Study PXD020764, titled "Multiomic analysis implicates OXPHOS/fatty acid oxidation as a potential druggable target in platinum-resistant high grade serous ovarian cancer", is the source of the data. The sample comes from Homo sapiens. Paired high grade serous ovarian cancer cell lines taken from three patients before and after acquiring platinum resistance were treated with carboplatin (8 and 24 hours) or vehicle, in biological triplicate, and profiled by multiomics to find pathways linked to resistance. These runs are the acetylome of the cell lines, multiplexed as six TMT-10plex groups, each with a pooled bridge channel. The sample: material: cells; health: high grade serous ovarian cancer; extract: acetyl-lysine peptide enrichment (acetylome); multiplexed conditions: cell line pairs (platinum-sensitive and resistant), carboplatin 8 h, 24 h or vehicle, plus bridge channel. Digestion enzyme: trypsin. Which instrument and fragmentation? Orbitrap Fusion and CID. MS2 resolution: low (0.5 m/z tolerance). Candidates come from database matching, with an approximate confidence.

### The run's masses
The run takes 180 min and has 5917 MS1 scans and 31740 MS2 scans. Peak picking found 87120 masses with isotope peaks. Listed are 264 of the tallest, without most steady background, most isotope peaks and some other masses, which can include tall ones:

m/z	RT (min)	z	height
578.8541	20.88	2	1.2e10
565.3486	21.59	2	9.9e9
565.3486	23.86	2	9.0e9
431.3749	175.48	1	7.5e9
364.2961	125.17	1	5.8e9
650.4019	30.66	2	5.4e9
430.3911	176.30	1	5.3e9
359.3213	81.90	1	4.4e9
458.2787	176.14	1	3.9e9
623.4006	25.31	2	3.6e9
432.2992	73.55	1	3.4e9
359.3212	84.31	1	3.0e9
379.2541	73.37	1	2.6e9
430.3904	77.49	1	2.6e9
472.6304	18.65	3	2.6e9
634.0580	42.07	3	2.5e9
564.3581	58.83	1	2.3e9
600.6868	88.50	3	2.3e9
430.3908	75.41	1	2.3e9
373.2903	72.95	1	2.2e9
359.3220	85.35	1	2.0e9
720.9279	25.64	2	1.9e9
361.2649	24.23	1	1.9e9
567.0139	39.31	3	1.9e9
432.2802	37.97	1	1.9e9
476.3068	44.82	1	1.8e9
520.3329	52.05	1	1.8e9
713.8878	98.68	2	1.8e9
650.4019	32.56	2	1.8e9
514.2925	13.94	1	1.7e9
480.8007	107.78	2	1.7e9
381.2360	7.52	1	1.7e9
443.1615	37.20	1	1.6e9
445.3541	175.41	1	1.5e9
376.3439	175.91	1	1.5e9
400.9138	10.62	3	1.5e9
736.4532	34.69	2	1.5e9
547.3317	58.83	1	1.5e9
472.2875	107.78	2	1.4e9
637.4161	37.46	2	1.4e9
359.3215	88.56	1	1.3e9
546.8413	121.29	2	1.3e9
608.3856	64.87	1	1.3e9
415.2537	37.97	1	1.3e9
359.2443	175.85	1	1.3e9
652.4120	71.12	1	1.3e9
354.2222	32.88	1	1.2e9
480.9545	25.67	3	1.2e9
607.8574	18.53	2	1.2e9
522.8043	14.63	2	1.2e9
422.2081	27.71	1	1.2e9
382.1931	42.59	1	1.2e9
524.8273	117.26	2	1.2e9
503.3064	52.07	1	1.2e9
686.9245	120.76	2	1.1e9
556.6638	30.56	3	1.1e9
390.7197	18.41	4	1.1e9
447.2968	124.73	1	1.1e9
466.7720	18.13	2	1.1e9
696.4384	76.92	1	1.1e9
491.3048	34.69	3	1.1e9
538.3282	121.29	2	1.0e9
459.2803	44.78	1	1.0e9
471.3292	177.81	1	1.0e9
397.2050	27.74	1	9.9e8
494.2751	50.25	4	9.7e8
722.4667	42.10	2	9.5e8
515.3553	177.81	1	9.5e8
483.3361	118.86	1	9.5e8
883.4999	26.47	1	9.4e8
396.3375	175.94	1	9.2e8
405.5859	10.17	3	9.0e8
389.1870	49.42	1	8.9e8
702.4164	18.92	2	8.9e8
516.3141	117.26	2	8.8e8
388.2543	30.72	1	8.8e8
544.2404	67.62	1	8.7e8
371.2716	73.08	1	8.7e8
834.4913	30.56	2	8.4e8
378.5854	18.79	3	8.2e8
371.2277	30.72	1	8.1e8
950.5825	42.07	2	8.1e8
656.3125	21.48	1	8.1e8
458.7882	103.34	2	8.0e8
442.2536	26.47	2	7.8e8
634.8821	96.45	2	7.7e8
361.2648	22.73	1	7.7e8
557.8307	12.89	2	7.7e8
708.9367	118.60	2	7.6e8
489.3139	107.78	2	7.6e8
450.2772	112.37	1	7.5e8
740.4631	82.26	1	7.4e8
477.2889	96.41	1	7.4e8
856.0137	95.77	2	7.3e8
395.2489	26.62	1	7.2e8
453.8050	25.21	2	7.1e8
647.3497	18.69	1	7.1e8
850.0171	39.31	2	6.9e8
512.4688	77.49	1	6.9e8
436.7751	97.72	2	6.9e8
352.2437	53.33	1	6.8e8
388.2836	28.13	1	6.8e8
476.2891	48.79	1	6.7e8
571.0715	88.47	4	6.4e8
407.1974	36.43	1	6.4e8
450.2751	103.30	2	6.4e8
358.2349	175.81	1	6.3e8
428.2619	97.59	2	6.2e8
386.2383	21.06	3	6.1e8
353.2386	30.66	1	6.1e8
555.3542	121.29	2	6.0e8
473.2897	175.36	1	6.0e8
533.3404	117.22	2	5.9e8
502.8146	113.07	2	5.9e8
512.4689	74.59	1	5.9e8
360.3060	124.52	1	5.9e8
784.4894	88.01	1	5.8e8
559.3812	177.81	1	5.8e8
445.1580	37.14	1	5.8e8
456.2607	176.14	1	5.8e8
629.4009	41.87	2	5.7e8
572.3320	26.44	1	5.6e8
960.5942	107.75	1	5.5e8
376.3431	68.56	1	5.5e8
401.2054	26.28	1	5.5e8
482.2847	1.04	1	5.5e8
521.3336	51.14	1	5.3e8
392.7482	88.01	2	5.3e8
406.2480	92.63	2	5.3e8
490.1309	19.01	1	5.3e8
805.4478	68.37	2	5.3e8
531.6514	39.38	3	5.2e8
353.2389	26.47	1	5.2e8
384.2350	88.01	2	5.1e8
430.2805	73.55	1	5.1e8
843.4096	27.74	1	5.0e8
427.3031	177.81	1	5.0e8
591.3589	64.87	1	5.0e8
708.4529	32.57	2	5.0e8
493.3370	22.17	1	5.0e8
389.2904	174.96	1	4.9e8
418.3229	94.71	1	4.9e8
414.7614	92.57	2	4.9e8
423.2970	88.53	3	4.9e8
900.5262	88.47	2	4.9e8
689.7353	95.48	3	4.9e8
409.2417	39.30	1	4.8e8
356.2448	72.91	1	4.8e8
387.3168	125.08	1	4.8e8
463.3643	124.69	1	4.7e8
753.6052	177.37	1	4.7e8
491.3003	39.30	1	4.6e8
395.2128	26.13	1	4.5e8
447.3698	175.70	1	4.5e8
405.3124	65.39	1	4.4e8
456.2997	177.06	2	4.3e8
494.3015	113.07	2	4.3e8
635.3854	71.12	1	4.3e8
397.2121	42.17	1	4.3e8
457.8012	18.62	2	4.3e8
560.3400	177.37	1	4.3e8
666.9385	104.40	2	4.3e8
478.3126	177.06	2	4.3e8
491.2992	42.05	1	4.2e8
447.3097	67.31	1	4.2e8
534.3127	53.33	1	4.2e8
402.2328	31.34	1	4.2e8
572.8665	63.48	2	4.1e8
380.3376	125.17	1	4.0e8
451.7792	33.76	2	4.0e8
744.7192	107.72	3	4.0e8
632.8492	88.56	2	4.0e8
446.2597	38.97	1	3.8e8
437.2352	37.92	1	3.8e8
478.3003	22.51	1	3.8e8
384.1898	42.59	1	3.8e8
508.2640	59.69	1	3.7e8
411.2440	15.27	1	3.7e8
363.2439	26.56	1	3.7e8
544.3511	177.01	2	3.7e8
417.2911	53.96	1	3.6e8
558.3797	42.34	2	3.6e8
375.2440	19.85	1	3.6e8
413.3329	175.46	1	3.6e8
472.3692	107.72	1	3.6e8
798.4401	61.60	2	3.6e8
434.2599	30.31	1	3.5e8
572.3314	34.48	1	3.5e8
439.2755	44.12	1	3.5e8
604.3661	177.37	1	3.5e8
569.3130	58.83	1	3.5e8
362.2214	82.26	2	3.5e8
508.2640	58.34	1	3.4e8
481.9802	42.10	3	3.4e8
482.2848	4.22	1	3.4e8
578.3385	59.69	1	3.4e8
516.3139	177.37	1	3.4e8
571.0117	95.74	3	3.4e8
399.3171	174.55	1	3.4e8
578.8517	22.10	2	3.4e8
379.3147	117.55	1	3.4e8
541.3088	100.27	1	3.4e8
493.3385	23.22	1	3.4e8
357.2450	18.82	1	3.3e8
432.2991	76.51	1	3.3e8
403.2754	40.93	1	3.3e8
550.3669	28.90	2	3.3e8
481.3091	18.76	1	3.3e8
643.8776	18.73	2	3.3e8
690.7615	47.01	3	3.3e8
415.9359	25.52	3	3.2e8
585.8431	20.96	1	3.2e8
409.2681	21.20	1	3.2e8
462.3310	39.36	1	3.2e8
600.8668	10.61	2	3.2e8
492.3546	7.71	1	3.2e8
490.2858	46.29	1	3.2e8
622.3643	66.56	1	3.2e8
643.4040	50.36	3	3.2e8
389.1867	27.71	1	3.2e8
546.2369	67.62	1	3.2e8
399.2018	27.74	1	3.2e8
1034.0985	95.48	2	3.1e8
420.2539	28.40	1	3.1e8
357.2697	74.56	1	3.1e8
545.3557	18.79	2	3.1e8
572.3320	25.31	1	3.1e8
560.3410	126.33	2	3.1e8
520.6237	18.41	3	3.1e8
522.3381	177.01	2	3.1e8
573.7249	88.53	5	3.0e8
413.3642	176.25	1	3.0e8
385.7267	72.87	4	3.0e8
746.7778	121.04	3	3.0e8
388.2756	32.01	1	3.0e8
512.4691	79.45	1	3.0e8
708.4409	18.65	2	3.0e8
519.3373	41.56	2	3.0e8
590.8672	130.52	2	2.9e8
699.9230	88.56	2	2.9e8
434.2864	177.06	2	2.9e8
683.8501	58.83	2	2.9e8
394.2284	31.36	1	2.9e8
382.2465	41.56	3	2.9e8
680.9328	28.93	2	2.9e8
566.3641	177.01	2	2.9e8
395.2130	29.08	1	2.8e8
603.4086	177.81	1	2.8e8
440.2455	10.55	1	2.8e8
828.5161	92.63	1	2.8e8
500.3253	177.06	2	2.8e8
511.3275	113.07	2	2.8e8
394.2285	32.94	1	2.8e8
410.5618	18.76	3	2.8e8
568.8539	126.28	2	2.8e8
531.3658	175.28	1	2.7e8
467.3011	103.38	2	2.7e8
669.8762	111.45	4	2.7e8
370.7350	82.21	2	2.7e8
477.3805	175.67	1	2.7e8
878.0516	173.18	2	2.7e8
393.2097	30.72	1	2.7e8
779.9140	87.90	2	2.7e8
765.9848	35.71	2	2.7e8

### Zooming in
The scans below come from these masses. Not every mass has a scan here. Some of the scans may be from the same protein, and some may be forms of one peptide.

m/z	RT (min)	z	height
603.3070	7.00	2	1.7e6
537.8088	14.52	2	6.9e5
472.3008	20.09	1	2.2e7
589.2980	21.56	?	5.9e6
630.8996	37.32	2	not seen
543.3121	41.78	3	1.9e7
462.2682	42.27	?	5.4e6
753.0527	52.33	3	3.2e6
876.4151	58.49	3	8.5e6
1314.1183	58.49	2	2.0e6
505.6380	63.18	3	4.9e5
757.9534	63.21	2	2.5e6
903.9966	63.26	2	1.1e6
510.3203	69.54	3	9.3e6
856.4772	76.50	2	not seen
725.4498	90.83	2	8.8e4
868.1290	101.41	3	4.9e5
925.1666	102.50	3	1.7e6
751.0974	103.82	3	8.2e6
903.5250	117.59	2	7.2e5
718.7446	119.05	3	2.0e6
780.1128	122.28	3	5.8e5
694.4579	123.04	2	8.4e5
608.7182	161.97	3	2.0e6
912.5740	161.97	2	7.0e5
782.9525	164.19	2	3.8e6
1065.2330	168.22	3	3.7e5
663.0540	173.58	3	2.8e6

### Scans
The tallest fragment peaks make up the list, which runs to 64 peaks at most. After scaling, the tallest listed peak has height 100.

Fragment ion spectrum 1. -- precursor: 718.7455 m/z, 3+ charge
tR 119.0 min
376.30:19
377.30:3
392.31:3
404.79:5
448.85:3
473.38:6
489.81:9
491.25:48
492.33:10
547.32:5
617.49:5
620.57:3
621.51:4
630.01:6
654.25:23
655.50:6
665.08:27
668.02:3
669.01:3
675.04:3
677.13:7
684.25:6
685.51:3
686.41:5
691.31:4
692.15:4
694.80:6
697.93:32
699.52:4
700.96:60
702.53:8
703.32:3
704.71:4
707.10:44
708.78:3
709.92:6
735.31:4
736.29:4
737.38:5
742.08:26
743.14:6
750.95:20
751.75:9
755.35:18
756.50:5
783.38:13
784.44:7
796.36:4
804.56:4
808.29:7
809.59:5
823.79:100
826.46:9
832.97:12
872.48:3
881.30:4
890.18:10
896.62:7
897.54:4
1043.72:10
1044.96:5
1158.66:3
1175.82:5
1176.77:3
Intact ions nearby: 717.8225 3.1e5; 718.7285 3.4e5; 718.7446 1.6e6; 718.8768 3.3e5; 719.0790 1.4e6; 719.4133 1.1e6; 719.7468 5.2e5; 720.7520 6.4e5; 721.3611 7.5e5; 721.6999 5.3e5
Possible sequences: {"(tmt)-LNNLVLFDK(ac)ATYDK(tmt)": "99%"}
Interpreted peaks:
- 823.79: b12-H2O++ or b12-NH3++
- 491.25: y2
- 665.08: b9++
- 742.08: b11-H2O++
- 654.25: y3
- 750.95: b11++
- 376.30: y1
- 755.35: y4
- 783.38: b5
- 890.18: b13++
- 492.33: y2 isotope
- 1043.72: b7
- 826.46: y5
- 896.62: b6
- 784.44: b5 isotope
- 630.01: y8++
- 686.41: y9++
- 737.38: y4-H2O
- 756.50: y4 isotope
- 897.54: b6 isotope
- 1158.66: b8
- 377.30: y1 isotope

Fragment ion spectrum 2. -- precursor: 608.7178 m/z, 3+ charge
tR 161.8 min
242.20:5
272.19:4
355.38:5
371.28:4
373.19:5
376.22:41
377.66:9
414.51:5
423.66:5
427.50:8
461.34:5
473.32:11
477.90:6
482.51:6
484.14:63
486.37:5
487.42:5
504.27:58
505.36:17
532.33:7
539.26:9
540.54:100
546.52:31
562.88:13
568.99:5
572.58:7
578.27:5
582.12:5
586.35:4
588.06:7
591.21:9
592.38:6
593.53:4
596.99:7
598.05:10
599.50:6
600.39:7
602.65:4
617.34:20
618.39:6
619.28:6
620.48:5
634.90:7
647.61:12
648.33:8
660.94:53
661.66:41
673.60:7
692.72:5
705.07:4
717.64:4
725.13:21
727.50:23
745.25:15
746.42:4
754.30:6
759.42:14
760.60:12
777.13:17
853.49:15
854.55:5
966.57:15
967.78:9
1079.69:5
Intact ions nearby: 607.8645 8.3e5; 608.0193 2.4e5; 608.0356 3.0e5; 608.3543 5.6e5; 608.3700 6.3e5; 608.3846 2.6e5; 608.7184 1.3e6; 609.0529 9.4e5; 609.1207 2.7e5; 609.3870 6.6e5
Possible sequences: {"(tmt)-TFYLVLLQLQK(tmt)": "99%"}
Interpreted peaks:
- 540.54: b7++
- 484.14: b6++
- 504.27: y2
- 660.94: b9++
- 376.22: y1
- 727.50: y4-H2O
- 725.13: b10++
- 617.34: y3
- 505.36: y2 isotope
- 966.57: b6
- 853.49: b5
- 377.66: b4++
- 600.39: y3-NH3
- 754.30: b4
- 618.39: y3 isotope
- 854.55: b5 isotope
- 373.19: y4++
- 1079.69: b7

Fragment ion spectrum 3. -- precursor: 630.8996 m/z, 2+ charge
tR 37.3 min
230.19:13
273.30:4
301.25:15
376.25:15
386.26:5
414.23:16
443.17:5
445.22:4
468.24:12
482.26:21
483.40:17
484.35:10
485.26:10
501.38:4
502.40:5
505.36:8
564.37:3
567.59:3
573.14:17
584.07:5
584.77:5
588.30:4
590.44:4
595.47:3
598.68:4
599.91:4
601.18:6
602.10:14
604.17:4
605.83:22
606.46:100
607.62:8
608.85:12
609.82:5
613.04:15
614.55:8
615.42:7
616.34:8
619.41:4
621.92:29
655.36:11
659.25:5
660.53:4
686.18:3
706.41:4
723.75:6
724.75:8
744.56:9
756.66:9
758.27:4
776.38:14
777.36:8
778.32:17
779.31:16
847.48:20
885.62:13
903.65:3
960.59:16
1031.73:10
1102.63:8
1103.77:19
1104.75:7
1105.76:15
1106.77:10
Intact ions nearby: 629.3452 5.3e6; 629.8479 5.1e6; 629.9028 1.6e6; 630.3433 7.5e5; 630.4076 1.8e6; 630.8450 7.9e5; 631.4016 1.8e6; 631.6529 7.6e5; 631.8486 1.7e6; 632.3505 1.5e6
Possible sequences: {"(tmt)-ALAK(ac)TEK(tmt)": "99%"}
Interpreted peaks:
- 606.46: y3
- 621.92: precursor-H2O++
- 847.48: y5
- 414.23: b2
- 960.59: y6
- 301.25: b1
- 376.25: y1
- 776.38: y4
- 885.62: b6
- 655.36: b4
- 485.26: b3
- 756.66: b5
- 777.36: y4 isotope
- 505.36: y2
- 607.62: y3 isotope
- 386.26: a2
- 273.30: a1
- 588.30: y3-H2O

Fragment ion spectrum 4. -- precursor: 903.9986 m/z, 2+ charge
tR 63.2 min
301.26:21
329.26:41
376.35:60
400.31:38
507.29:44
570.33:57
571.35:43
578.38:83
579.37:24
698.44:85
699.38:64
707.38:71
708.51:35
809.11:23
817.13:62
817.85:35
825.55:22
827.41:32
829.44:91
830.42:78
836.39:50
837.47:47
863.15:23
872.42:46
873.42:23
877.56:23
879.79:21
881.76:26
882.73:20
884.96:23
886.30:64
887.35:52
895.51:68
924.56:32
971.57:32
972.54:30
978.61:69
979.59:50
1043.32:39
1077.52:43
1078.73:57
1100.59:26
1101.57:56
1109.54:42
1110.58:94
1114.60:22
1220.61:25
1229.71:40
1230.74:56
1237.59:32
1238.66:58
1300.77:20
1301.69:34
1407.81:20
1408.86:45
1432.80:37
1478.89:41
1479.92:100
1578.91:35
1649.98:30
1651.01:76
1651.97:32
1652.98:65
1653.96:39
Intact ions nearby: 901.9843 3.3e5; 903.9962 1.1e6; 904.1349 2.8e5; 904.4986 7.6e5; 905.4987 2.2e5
Possible sequences: {"(tmt)-VAK(ac)QMAAEEAMK(tmt)": "99%"}
Interpreted peaks:
- 829.44: b5
- 698.44: b4
- 578.38: y3
- 707.38: y4
- 978.61: y7
- 376.35: y1
- 570.33: b3
- 836.39: y5
- 979.59: y7 isotope
- 507.29: y2
- 1109.54: y8
- 329.26: b1
- 1478.89: y11
- 1229.71: b9
- 400.31: b2
- 708.51: y4 isotope
- 1237.59: y9
- 971.57: b7
- 1100.59: b8
- 1220.61: y9-NH3
- 579.37: y3 isotope
- 301.26: a1
- 1407.81: y10
- 1300.77: b10

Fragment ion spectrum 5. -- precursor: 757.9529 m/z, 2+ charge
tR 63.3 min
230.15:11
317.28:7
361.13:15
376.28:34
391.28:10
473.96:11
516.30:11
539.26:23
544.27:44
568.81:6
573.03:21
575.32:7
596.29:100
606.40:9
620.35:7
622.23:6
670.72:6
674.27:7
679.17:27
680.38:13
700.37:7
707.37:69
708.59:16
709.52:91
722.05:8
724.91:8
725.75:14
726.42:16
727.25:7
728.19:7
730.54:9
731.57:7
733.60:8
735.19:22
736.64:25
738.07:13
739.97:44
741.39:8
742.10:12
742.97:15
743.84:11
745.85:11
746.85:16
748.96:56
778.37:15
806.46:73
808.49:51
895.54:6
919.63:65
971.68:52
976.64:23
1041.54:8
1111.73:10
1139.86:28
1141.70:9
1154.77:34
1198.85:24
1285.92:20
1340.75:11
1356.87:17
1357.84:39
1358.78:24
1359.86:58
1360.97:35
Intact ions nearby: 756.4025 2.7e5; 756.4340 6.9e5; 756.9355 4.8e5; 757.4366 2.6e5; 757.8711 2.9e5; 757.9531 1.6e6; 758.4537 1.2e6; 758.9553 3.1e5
Possible sequences: {"(tmt)-SGK(ac)YVLGYK(tmt)": "99%"}
Interpreted peaks:
- 596.29: y3
- 709.52: y4
- 806.46: b5
- 707.37: b4
- 919.63: b6
- 748.96: precursor-H2O++
- 971.68: y6
- 808.49: y5
- 544.27: b3
- 376.28: y1
- 1139.86: b8
- 1198.85: y8
- 976.64: b7
- 539.26: y2
- 516.30: a3
- 1141.70: y7
- 317.28: b1

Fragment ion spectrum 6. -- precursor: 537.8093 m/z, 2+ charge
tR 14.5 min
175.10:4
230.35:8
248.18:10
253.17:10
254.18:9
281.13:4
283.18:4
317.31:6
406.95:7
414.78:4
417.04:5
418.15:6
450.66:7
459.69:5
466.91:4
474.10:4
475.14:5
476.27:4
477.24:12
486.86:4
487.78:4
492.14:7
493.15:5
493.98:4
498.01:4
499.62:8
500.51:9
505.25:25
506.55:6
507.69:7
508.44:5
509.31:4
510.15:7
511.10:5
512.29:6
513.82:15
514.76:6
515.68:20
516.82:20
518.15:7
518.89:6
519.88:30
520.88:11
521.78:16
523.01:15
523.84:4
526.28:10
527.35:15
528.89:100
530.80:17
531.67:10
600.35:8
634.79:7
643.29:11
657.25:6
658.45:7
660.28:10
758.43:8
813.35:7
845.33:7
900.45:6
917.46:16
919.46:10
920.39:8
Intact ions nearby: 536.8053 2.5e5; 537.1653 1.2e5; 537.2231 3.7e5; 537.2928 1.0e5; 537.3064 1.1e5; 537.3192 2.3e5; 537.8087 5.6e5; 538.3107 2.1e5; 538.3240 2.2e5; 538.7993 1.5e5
Possible sequences: {"(tmt)-STGPAK(ac)SR": "70%", "anything else": "30%"}
Interpreted peaks:
- 528.89: precursor-H2O++
- 643.29: b5
- 758.43: y7
- 600.35: y5
- 813.35: b6
- 900.45: b7
- 418.15: b2
- 657.25: y6
- 317.31: b1
- 475.14: b3
- 175.10: y1

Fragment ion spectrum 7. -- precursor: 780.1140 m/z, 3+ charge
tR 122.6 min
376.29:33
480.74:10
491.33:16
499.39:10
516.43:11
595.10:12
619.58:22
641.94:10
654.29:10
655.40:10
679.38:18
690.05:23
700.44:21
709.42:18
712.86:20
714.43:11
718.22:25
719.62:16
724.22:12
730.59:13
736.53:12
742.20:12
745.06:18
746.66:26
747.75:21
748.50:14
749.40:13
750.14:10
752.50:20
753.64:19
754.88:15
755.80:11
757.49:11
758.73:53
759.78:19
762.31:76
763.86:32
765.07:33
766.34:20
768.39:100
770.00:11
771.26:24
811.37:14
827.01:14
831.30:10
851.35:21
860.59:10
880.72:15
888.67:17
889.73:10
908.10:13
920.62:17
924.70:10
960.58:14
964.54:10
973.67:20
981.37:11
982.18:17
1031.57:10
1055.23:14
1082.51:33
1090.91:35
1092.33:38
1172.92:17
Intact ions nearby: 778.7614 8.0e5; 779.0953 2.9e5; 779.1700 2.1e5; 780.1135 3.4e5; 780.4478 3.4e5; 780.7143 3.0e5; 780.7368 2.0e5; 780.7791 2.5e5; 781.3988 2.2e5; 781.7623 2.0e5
Possible sequences: {"(tmt)-TC(cam)QVLEALNVLVNRPNIR": "99%"}
Interpreted peaks:
- 1082.51: b17++
- 690.05: y12++
- 700.44: b4-H2O
- 679.38: b10++
- 920.62: b14++
- 491.33: b2 or y8++
- 811.37: y14++
- 960.58: b6
- 655.40: y5
- 964.54: y8-NH3
- 1031.57: b7
- 860.59: y15++
- 924.70: y16++
- 499.39: y4

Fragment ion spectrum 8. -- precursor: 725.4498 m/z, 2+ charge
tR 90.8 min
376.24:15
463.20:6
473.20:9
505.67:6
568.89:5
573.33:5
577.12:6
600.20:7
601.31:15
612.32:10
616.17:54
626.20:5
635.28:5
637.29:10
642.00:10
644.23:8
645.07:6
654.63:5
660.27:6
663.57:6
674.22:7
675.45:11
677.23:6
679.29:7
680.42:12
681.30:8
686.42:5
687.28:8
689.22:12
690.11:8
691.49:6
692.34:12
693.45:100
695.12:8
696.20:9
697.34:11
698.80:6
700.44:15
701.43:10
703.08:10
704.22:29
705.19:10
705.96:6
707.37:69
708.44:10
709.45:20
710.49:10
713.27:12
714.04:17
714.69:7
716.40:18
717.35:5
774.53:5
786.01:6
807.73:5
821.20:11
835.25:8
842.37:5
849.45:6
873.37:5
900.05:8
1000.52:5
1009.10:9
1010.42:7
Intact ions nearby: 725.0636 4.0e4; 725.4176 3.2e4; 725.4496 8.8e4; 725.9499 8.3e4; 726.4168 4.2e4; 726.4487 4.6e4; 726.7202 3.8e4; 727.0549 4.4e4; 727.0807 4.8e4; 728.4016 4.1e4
Possible sequences: {"(tmt)-M(ox)FLLVGAPK(tmt)": "90%"}
Interpreted peaks:
- 716.40: precursor-H2O++
- 700.44: y5
- 376.24: y1
- 601.31: y4
- 637.29: b3
- 473.20: y2
- 849.45: b5

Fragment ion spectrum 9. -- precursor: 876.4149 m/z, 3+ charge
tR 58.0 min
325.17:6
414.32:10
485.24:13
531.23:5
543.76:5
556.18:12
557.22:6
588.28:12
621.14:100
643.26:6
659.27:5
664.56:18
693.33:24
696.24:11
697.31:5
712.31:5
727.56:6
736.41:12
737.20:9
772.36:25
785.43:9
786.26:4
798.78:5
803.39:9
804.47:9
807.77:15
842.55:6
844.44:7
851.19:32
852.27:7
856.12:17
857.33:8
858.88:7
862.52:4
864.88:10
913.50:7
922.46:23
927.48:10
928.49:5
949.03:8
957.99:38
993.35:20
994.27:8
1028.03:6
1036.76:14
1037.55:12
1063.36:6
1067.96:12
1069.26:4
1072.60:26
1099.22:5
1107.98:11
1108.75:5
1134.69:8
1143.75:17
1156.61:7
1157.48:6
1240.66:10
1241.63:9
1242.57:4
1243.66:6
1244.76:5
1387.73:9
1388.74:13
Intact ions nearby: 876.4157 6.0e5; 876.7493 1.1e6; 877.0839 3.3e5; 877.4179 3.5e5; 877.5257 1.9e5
Possible sequences: {"(ac)-AASAAAASAAAASAASGSPGPGEGSAGGEK(ac)R": "99%"}
Interpreted peaks:
- 621.14: y13++
- 851.19: y19++
- 993.35: y23++
- 664.56: y14++
- 807.77: y18++
- 1036.76: y24++
- 485.24: b6
- 736.41: y16++
- 556.18: b7
- 588.28: y5
- 696.24: b9-H2O
- 1107.98: y26++
- 414.32: b5
- 1240.66: y13
- 927.48: b12
- 1387.73: b18
- 785.43: b10 or y8-H2O
- 1241.63: y13 isotope
- 803.39: y8
- 1156.61: b15
- 1157.48: b15 isotope
- 1243.66: b16
- 325.17: b4-H2O
- 643.26: b8
- 557.22: b7 isotope
- 659.27: y6
- 1244.76: b16 isotope
- 928.49: b12 isotope
- 697.31: b9-H2O isotope
- 531.23: y4

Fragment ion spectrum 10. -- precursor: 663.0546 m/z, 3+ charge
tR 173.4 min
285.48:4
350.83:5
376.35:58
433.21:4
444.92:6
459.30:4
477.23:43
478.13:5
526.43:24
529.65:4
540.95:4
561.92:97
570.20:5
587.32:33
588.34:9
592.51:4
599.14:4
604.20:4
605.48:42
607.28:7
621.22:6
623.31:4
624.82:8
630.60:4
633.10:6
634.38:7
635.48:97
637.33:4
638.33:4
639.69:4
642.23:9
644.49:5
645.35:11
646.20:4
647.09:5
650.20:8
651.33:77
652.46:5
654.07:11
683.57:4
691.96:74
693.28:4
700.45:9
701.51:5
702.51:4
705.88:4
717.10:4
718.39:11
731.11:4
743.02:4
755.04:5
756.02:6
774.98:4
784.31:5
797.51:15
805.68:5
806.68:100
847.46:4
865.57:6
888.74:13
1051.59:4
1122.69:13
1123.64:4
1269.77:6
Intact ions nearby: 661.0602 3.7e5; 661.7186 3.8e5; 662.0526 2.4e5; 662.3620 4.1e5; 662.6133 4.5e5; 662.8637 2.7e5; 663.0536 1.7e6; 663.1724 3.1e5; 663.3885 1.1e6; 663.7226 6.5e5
Possible sequences: {"(tmt)-IWPYVYAFLQTK(tmt)": "99%"}
Interpreted peaks:
- 806.68: b11++
- 635.48: b8++
- 561.92: b7++
- 691.96: b9++
- 376.35: y1
- 477.23: y2
- 605.48: y3
- 526.43: b6++
- 797.51: b11-H2O++
- 888.74: b5
- 1122.69: b7
- 718.39: y4
- 700.45: y4-H2O
- 1269.77: b8
- 756.02: b10++
- 865.57: y5
- 478.13: y2 isotope
- 1123.64: b7 isotope
- 1051.59: b6

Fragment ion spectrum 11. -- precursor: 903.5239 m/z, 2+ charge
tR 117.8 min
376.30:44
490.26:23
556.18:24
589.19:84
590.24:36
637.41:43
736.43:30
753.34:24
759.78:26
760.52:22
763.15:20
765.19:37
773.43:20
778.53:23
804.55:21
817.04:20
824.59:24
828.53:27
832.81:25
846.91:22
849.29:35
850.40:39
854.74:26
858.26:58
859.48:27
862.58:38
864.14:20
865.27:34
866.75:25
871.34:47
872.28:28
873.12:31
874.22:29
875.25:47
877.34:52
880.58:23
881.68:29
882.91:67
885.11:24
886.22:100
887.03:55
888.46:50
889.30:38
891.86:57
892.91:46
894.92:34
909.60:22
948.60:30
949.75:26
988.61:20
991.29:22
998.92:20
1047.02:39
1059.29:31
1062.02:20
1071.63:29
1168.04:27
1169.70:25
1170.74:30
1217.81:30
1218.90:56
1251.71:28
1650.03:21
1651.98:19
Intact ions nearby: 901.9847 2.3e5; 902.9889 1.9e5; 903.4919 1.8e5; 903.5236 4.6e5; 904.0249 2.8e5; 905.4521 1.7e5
Possible sequences: {"(tmt)-DEDGLVVLVFNK(tmt)": "99%"}
Interpreted peaks:
- 589.19: b3
- 858.26: b6
- 376.30: y1
- 637.41: y3
- 590.24: b3 isotope
- 849.29: y5
- 736.43: y4
- 948.60: y6
- 1217.81: y9
- 1169.70: b9
- 490.26: y2

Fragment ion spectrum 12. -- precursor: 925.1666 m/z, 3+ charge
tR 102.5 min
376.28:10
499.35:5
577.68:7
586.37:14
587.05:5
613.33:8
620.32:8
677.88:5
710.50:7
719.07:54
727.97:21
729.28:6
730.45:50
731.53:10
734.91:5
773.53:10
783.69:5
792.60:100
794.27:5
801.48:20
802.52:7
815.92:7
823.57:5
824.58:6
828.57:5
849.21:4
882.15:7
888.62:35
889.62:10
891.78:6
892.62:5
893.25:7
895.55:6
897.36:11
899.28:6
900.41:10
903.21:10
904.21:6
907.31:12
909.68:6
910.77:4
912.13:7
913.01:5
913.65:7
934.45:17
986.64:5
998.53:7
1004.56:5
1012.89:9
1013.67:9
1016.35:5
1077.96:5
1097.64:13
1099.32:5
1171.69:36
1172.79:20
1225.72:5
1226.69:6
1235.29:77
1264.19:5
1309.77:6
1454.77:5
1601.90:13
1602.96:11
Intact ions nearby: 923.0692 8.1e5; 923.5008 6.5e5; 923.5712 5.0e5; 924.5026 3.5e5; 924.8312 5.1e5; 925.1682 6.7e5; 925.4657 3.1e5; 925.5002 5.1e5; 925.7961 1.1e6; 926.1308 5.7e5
Possible sequences: {"(tmt)-FQYC(cam)VAVGAQTFPSVSAPSK(ac)K(tmt) as its M+1 isotope": "99%"}
Interpreted peaks:
- 792.60: b12-H2O++
- 719.07: b11-H2O++
- 730.45: y4
- 1171.69: y9
- 888.62: y6
- 727.97: b11++
- 1172.79: y9 isotope
- 801.48: y5
- 934.45: b15-H2O++ or b15-NH3++
- 586.37: y9++ or y15-H2O+++
- 1097.64: b7
- 1601.90: b12 or y13-NH3
- 731.53: y4 isotope
- 376.28: y1
- 889.62: y6 isotope
- 1012.89: b17-H2O++
- 998.53: b6
- 802.52: y5 isotope
- 710.50: y11++
- 986.64: b16++
- 1225.72: b9
- 1454.77: b11

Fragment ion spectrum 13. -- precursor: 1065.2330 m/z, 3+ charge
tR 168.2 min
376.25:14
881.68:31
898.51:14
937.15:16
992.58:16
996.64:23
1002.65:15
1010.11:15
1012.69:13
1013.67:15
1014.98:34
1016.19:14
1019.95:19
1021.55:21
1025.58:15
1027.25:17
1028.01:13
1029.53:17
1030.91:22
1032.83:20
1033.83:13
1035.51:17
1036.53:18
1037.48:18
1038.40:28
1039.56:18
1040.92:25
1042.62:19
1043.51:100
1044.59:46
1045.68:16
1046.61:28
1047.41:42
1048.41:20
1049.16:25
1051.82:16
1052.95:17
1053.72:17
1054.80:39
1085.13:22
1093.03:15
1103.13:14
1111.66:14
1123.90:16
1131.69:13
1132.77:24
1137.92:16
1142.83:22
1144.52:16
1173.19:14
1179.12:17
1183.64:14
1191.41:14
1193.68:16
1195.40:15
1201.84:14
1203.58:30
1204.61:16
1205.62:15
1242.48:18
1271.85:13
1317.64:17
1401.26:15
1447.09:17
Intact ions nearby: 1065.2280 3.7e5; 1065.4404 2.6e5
Possible sequences: {"(tmt)-AQQLWYAIIESQTETGTPYMLYK(tmt) as its M+1 isotope": "75%", "anything else": "25%"}
Interpreted peaks:
- 1043.51: y6
- 1044.59: y6 isotope
- 881.68: b13++
- 1203.58: b8
- 996.64: b15++
- 1447.09: y22++
- 1204.61: b8 isotope
- 937.15: b14-H2O++
- 1123.90: b18++
- 1144.52: y7
- 376.25: y1
- 1183.64: y8-H2O

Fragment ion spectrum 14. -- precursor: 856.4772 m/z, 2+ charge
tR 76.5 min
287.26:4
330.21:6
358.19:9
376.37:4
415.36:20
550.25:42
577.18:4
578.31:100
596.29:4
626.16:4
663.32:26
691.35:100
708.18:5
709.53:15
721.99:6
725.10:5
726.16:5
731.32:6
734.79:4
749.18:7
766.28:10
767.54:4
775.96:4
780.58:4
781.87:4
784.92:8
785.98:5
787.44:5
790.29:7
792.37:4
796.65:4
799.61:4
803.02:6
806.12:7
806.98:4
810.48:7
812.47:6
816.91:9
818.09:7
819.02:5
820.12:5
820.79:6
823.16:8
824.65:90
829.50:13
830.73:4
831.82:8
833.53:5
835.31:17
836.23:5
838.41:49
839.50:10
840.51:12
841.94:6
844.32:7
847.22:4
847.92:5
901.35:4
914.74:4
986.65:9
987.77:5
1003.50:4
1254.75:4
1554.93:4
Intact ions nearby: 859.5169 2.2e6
Possible sequences: no confident match

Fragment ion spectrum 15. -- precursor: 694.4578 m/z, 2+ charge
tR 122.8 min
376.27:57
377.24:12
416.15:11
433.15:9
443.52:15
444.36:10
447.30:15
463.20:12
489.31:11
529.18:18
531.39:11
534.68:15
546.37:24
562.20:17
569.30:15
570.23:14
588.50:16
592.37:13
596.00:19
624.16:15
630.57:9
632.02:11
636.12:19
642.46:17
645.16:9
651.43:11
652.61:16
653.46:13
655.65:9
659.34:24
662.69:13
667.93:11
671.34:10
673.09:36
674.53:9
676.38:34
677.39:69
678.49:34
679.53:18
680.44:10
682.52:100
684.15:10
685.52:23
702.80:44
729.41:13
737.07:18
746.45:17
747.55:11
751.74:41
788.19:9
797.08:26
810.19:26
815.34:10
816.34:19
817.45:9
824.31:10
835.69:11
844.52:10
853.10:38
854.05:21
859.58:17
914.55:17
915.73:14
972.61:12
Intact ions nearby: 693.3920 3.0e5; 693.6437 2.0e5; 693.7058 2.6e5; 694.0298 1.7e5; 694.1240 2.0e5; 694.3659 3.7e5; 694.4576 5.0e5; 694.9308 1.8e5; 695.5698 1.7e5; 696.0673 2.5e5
Possible sequences: {"(tmt)-WILSIGLK(tmt)": "99%"}
Interpreted peaks:
- 376.27: y1
- 546.37: y3
- 685.52: precursor-H2O++
- 859.58: y6
- 746.45: y5
- 642.46: b3
- 729.41: b4
- 377.24: y1 isotope
- 972.61: y7
- 489.31: y2
- 416.15: b1
- 747.55: y5 isotope

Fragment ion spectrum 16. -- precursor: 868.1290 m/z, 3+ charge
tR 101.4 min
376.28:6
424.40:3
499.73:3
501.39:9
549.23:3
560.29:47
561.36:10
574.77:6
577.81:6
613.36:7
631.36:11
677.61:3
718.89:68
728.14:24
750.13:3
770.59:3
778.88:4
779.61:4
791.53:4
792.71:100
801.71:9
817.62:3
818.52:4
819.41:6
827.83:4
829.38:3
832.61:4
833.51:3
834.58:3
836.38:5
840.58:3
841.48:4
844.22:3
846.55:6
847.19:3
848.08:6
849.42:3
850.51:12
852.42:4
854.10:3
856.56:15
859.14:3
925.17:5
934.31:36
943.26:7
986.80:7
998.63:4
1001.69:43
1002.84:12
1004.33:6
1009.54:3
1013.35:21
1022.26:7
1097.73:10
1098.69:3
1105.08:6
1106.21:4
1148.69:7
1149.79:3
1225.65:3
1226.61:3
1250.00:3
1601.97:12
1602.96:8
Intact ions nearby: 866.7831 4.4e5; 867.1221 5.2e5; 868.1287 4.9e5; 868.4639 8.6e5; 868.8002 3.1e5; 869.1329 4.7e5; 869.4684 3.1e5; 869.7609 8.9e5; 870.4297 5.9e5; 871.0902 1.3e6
Possible sequences: {"(tmt)-FQYC(cam)VAVGAQTFPSVSAPSK(tmt)": "99%"}
Interpreted peaks:
- 792.71: b12-H2O++
- 718.89: b11-H2O++ or y5
- 560.29: y3
- 1001.69: y8
- 934.31: b15-H2O++
- 728.14: b11++
- 1013.35: b17-H2O++
- 1601.97: b12
- 1002.84: y8 isotope
- 631.36: y4
- 561.36: y3 isotope
- 1097.73: b7
- 501.39: y8++
- 801.71: b12++
- 1602.96: b12 isotope
- 943.26: b15++
- 1022.26: b17++
- 986.80: b16++
- 1148.69: y9
- 376.28: y1
- 998.63: b6
- 817.62: y6
- 1098.69: b7 isotope
- 1225.65: b9
- 1149.79: y9 isotope
- 677.61: b10++

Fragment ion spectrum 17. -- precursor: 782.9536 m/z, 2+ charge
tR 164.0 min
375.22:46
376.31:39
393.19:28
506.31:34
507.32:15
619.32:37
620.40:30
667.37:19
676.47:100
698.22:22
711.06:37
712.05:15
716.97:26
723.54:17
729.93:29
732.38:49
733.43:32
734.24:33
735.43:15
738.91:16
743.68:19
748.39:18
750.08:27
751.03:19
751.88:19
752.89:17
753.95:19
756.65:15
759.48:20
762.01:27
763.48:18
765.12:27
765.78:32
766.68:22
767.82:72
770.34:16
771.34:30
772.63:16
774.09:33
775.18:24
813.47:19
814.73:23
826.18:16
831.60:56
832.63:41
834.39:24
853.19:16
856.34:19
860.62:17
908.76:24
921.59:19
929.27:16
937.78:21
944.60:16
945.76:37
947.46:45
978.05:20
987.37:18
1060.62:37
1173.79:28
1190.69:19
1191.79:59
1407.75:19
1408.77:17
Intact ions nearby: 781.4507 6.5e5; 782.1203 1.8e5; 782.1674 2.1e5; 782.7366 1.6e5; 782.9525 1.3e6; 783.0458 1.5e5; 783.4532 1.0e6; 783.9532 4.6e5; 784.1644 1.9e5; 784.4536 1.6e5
Possible sequences: {"(tmt)-YLLLVLMDAER": "99%"}
Interpreted peaks:
- 831.60: b5
- 732.38: b4
- 375.22: y3
- 619.32: b3
- 506.31: b2
- 734.24: y6
- 774.09: precursor-H2O++
- 393.19: b1
- 1190.69: b8
- 813.47: b5-H2O
- 944.60: b6
- 735.43: y6 isotope
- 507.32: b2 isotope

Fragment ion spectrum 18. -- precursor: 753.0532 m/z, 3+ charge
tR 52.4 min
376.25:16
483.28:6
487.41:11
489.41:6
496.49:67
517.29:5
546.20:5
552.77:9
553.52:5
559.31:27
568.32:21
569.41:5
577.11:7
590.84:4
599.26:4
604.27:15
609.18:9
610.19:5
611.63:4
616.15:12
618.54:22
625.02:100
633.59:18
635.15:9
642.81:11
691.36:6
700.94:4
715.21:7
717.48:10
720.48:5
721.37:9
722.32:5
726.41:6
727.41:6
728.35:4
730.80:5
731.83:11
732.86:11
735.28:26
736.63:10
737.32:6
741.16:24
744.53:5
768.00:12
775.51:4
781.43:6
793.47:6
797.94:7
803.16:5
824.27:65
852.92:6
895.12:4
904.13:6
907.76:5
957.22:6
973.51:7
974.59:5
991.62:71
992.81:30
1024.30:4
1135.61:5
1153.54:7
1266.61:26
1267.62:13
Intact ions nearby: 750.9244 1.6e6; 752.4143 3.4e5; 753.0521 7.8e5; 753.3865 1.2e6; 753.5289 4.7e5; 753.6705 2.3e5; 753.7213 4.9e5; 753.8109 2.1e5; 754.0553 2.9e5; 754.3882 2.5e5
Possible sequences: {"(tmt)-TYDPSGDSTLPTC(cam)SK(ac)K(tmt)": "90%"}
Interpreted peaks:
- 625.02: b10-H2O++
- 991.62: y6
- 496.49: y6++
- 992.81: y6 isotope
- 1266.61: b10
- 568.32: b9-H2O++
- 633.59: y3
- 376.25: y1
- 1267.62: b10 isotope
- 732.86: y11++ or b12++
- 552.77: y7++
- 609.18: b3
- 973.51: y6-H2O
- 1153.54: b9

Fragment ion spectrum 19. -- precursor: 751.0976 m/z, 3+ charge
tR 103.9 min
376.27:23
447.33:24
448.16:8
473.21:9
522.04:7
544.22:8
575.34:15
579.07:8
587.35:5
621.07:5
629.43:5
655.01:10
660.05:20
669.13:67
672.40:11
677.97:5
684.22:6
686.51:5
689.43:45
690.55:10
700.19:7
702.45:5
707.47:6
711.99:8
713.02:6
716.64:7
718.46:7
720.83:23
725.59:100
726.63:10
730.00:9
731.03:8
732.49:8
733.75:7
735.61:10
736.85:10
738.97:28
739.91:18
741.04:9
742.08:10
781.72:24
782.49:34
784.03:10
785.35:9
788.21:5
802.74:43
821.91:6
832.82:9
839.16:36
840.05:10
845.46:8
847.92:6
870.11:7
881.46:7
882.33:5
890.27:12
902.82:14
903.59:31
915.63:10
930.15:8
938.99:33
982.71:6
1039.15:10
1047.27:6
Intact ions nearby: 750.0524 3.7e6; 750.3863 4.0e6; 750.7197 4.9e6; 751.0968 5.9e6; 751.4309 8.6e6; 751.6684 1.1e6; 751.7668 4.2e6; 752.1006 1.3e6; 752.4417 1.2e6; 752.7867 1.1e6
Possible sequences: {"(tmt)-RNWIWTSYIINQAK(tmt)": "99%"}
Interpreted peaks:
- 725.59: b9++
- 669.13: b8++
- 689.43: y4
- 839.16: b11++
- 938.99: b13++
- 447.33: y2
- 376.27: y1
- 660.05: b8-H2O++
- 575.34: y3
- 672.40: y4-NH3
- 915.63: y6
- 690.55: y4 isotope
- 448.16: y2 isotope
- 587.35: b7++
- 686.51: b3

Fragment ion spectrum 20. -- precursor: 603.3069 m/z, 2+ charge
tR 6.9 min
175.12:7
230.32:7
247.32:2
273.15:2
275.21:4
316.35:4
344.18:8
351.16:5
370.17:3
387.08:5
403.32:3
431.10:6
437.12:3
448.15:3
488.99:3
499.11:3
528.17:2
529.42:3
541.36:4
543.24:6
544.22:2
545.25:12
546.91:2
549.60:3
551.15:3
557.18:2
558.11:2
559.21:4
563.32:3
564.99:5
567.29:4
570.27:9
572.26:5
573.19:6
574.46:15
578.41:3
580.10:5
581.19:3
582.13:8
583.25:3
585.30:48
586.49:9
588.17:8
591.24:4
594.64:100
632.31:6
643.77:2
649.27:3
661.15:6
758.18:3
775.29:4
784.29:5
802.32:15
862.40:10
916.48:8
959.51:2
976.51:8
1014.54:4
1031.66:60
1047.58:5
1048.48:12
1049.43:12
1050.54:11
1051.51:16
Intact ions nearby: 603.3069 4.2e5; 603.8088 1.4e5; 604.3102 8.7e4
Possible sequences: {"(tmt)-NSNSK(ac)NDR": "99%"}
Interpreted peaks:
- 594.64: precursor-H2O++
- 1031.66: b7
- 574.46: y4
- 802.32: b5
- 545.25: b3
- 862.40: y7
- 916.48: b6
- 344.18: b1
- 175.12: y1
- 632.31: b4
- 775.29: y6
- 1014.54: b7-NH3
- 403.32: a2
- 273.15: y2-NH3
- 528.17: b3-NH3

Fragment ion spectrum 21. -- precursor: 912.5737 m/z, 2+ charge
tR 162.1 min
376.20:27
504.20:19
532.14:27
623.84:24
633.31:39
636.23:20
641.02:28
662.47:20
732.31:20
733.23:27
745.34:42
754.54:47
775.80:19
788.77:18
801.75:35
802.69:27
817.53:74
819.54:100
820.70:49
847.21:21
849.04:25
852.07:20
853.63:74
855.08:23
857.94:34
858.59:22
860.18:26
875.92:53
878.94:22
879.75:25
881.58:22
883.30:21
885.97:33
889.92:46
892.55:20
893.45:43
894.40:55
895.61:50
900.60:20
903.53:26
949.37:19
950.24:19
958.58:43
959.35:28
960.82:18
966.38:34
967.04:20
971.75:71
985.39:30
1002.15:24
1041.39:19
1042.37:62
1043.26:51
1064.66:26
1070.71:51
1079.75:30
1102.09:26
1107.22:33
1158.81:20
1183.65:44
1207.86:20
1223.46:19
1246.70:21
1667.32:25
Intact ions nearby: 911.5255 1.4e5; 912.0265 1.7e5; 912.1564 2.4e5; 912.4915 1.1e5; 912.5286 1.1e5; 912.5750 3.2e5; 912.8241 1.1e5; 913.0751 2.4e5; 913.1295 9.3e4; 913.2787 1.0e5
The same neutral mass as scan 2, at another charge and at about the same time. Shared peaks include scan 2's b4, b5, b6, b7, y1 and y2.
Possible sequences: {"(tmt)-TFYLVLLQLQK(tmt)": "99%"}
Interpreted peaks:
- 853.63: b5
- 971.75: y6
- 1070.71: y7
- 754.54: b4
- 1183.65: y8
- 745.34: y4
- 966.38: b6
- 1079.75: b7
- 376.20: y1
- 903.53: precursor-H2O++
- 858.59: y5
- 1207.86: b8
- 504.20: y2

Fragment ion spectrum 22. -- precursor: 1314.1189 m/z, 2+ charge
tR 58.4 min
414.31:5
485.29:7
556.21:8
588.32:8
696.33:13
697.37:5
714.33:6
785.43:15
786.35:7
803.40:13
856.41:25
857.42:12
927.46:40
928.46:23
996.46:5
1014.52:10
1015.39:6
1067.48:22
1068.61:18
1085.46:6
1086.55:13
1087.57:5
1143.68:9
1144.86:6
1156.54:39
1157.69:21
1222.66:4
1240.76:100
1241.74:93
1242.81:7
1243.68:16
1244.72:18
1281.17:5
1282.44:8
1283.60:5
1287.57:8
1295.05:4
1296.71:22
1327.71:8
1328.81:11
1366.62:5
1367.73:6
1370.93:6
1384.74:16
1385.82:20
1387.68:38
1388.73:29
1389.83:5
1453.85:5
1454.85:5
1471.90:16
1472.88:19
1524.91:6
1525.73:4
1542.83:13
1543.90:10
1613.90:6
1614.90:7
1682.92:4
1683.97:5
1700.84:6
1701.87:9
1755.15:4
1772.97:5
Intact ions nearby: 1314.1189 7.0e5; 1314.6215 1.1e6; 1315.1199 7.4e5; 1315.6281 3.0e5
The same neutral mass as scan 9, at another charge and at about the same time. Recurring here: that scan's b7, b12, b15, b16, b18, y5, y8 and y13.
Possible sequences: {"(ac)-AASAAAASAAAASAASGSPGPGEGSAGGEK(ac)R": "99%"}
Interpreted peaks:
- 1240.76: y13
- 1241.74: y13 isotope
- 927.46: b12
- 1156.54: b15
- 1387.68: b18
- 1388.73: b18 isotope
- 856.41: b11
- 928.46: b12 isotope
- 1067.48: b14-H2O
- 1157.69: b15 isotope
- 1068.61: b14-H2O isotope
- 1471.90: y16
- 1243.68: b16
- 1384.74: y15
- 785.43: b10
- 696.33: b9-H2O
- 1086.55: y11
- 803.40: y8
- 1542.83: y17
- 857.42: b11 isotope
- 1014.52: b13
- 1543.90: y17 isotope
- 1143.68: y12
- 588.32: y5
- 556.21: b7
- 1327.71: y14
- 1614.90: y18 isotope
- 485.29: b6
- 1613.90: y18
- 1015.39: b13 isotope
- 1700.84: y19
- 1085.46: b14
- 1367.73: y15-NH3
- 1144.86: y12 isotope
- 714.33: b9
- 1453.85: y16-H2O
- 1454.85: y16-H2O isotope
- 1087.57: y11 isotope
- 1366.62: y15-H2O
- 414.31: b5
- 996.46: b13-H2O
- 1682.92: y19-H2O
- 1222.66: y13-H2O

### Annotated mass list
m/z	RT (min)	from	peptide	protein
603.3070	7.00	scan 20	(tmt)-NSNSK(ac)NDR	MEAF6
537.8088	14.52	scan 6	(tmt)-STGPAK(ac)SR (uncertain)	TRIM28, if the peptide is right
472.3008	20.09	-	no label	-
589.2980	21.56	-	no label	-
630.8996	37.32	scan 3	(tmt)-ALAK(ac)TEK(tmt)	NOP58
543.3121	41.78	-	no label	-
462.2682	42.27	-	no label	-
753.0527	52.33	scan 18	(tmt)-TYDPSGDSTLPTC(cam)SK(ac)K(tmt)	NOP58
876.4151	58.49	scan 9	(ac)-AASAAAASAAAASAASGSPGPGEGSAGGEK(ac)R	TRIM28
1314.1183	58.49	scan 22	(ac)-AASAAAASAAAASAASGSPGPGEGSAGGEK(ac)R	TRIM28
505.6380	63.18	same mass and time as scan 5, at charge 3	(tmt)-SGK(ac)YVLGYK(tmt)	RPL30
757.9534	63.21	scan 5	(tmt)-SGK(ac)YVLGYK(tmt)	RPL30
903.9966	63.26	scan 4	(tmt)-VAK(ac)QMAAEEAMK(tmt)	ADAR
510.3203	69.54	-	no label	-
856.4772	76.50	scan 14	no label	-
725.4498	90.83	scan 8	(tmt)-M(ox)FLLVGAPK(tmt)	ITGAV
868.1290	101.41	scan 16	(tmt)-FQYC(cam)VAVGAQTFPSVSAPSK(tmt)	ADAR
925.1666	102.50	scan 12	(tmt)-FQYC(cam)VAVGAQTFPSVSAPSK(ac)K(tmt) as its M+1 isotope	ADAR
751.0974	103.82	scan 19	(tmt)-RNWIWTSYIINQAK(tmt)	GTF3C1
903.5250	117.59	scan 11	(tmt)-DEDGLVVLVFNK(tmt)	NUP54
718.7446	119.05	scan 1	(tmt)-LNNLVLFDK(ac)ATYDK(tmt)	RPS25
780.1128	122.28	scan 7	(tmt)-TC(cam)QVLEALNVLVNRPNIR	UBE2L6
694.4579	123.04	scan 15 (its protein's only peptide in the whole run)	(tmt)-WILSIGLK(tmt)	PPFIA1 (rests on one peptide)
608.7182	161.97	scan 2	(tmt)-TFYLVLLQLQK(tmt)	CHMP7
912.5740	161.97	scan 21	(tmt)-TFYLVLLQLQK(tmt)	CHMP7
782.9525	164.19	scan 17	(tmt)-YLLLVLMDAER	SRP68
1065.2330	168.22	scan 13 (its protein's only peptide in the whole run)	(tmt)-AQQLWYAIIESQTETGTPYMLYK(tmt) as its M+1 isotope (uncertain)	RRM1, if the peptide is right (rests on one peptide)
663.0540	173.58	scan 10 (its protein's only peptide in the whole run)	(tmt)-IWPYVYAFLQTK(tmt)	AK3 (rests on one peptide)

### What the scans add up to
- Scans 3 and 18: 2 peptides of Nucleolar protein 58 (NOP58, Q9Y2X3). These scans cover residues 412-418 and 427-442 of its 529 residues.
- Scans 4, 12 and 16: 3 peptides of Double-stranded RNA-specific adenosine deaminase (ADAR, P55265). These scans cover residues 646-678 of its 1226 residues.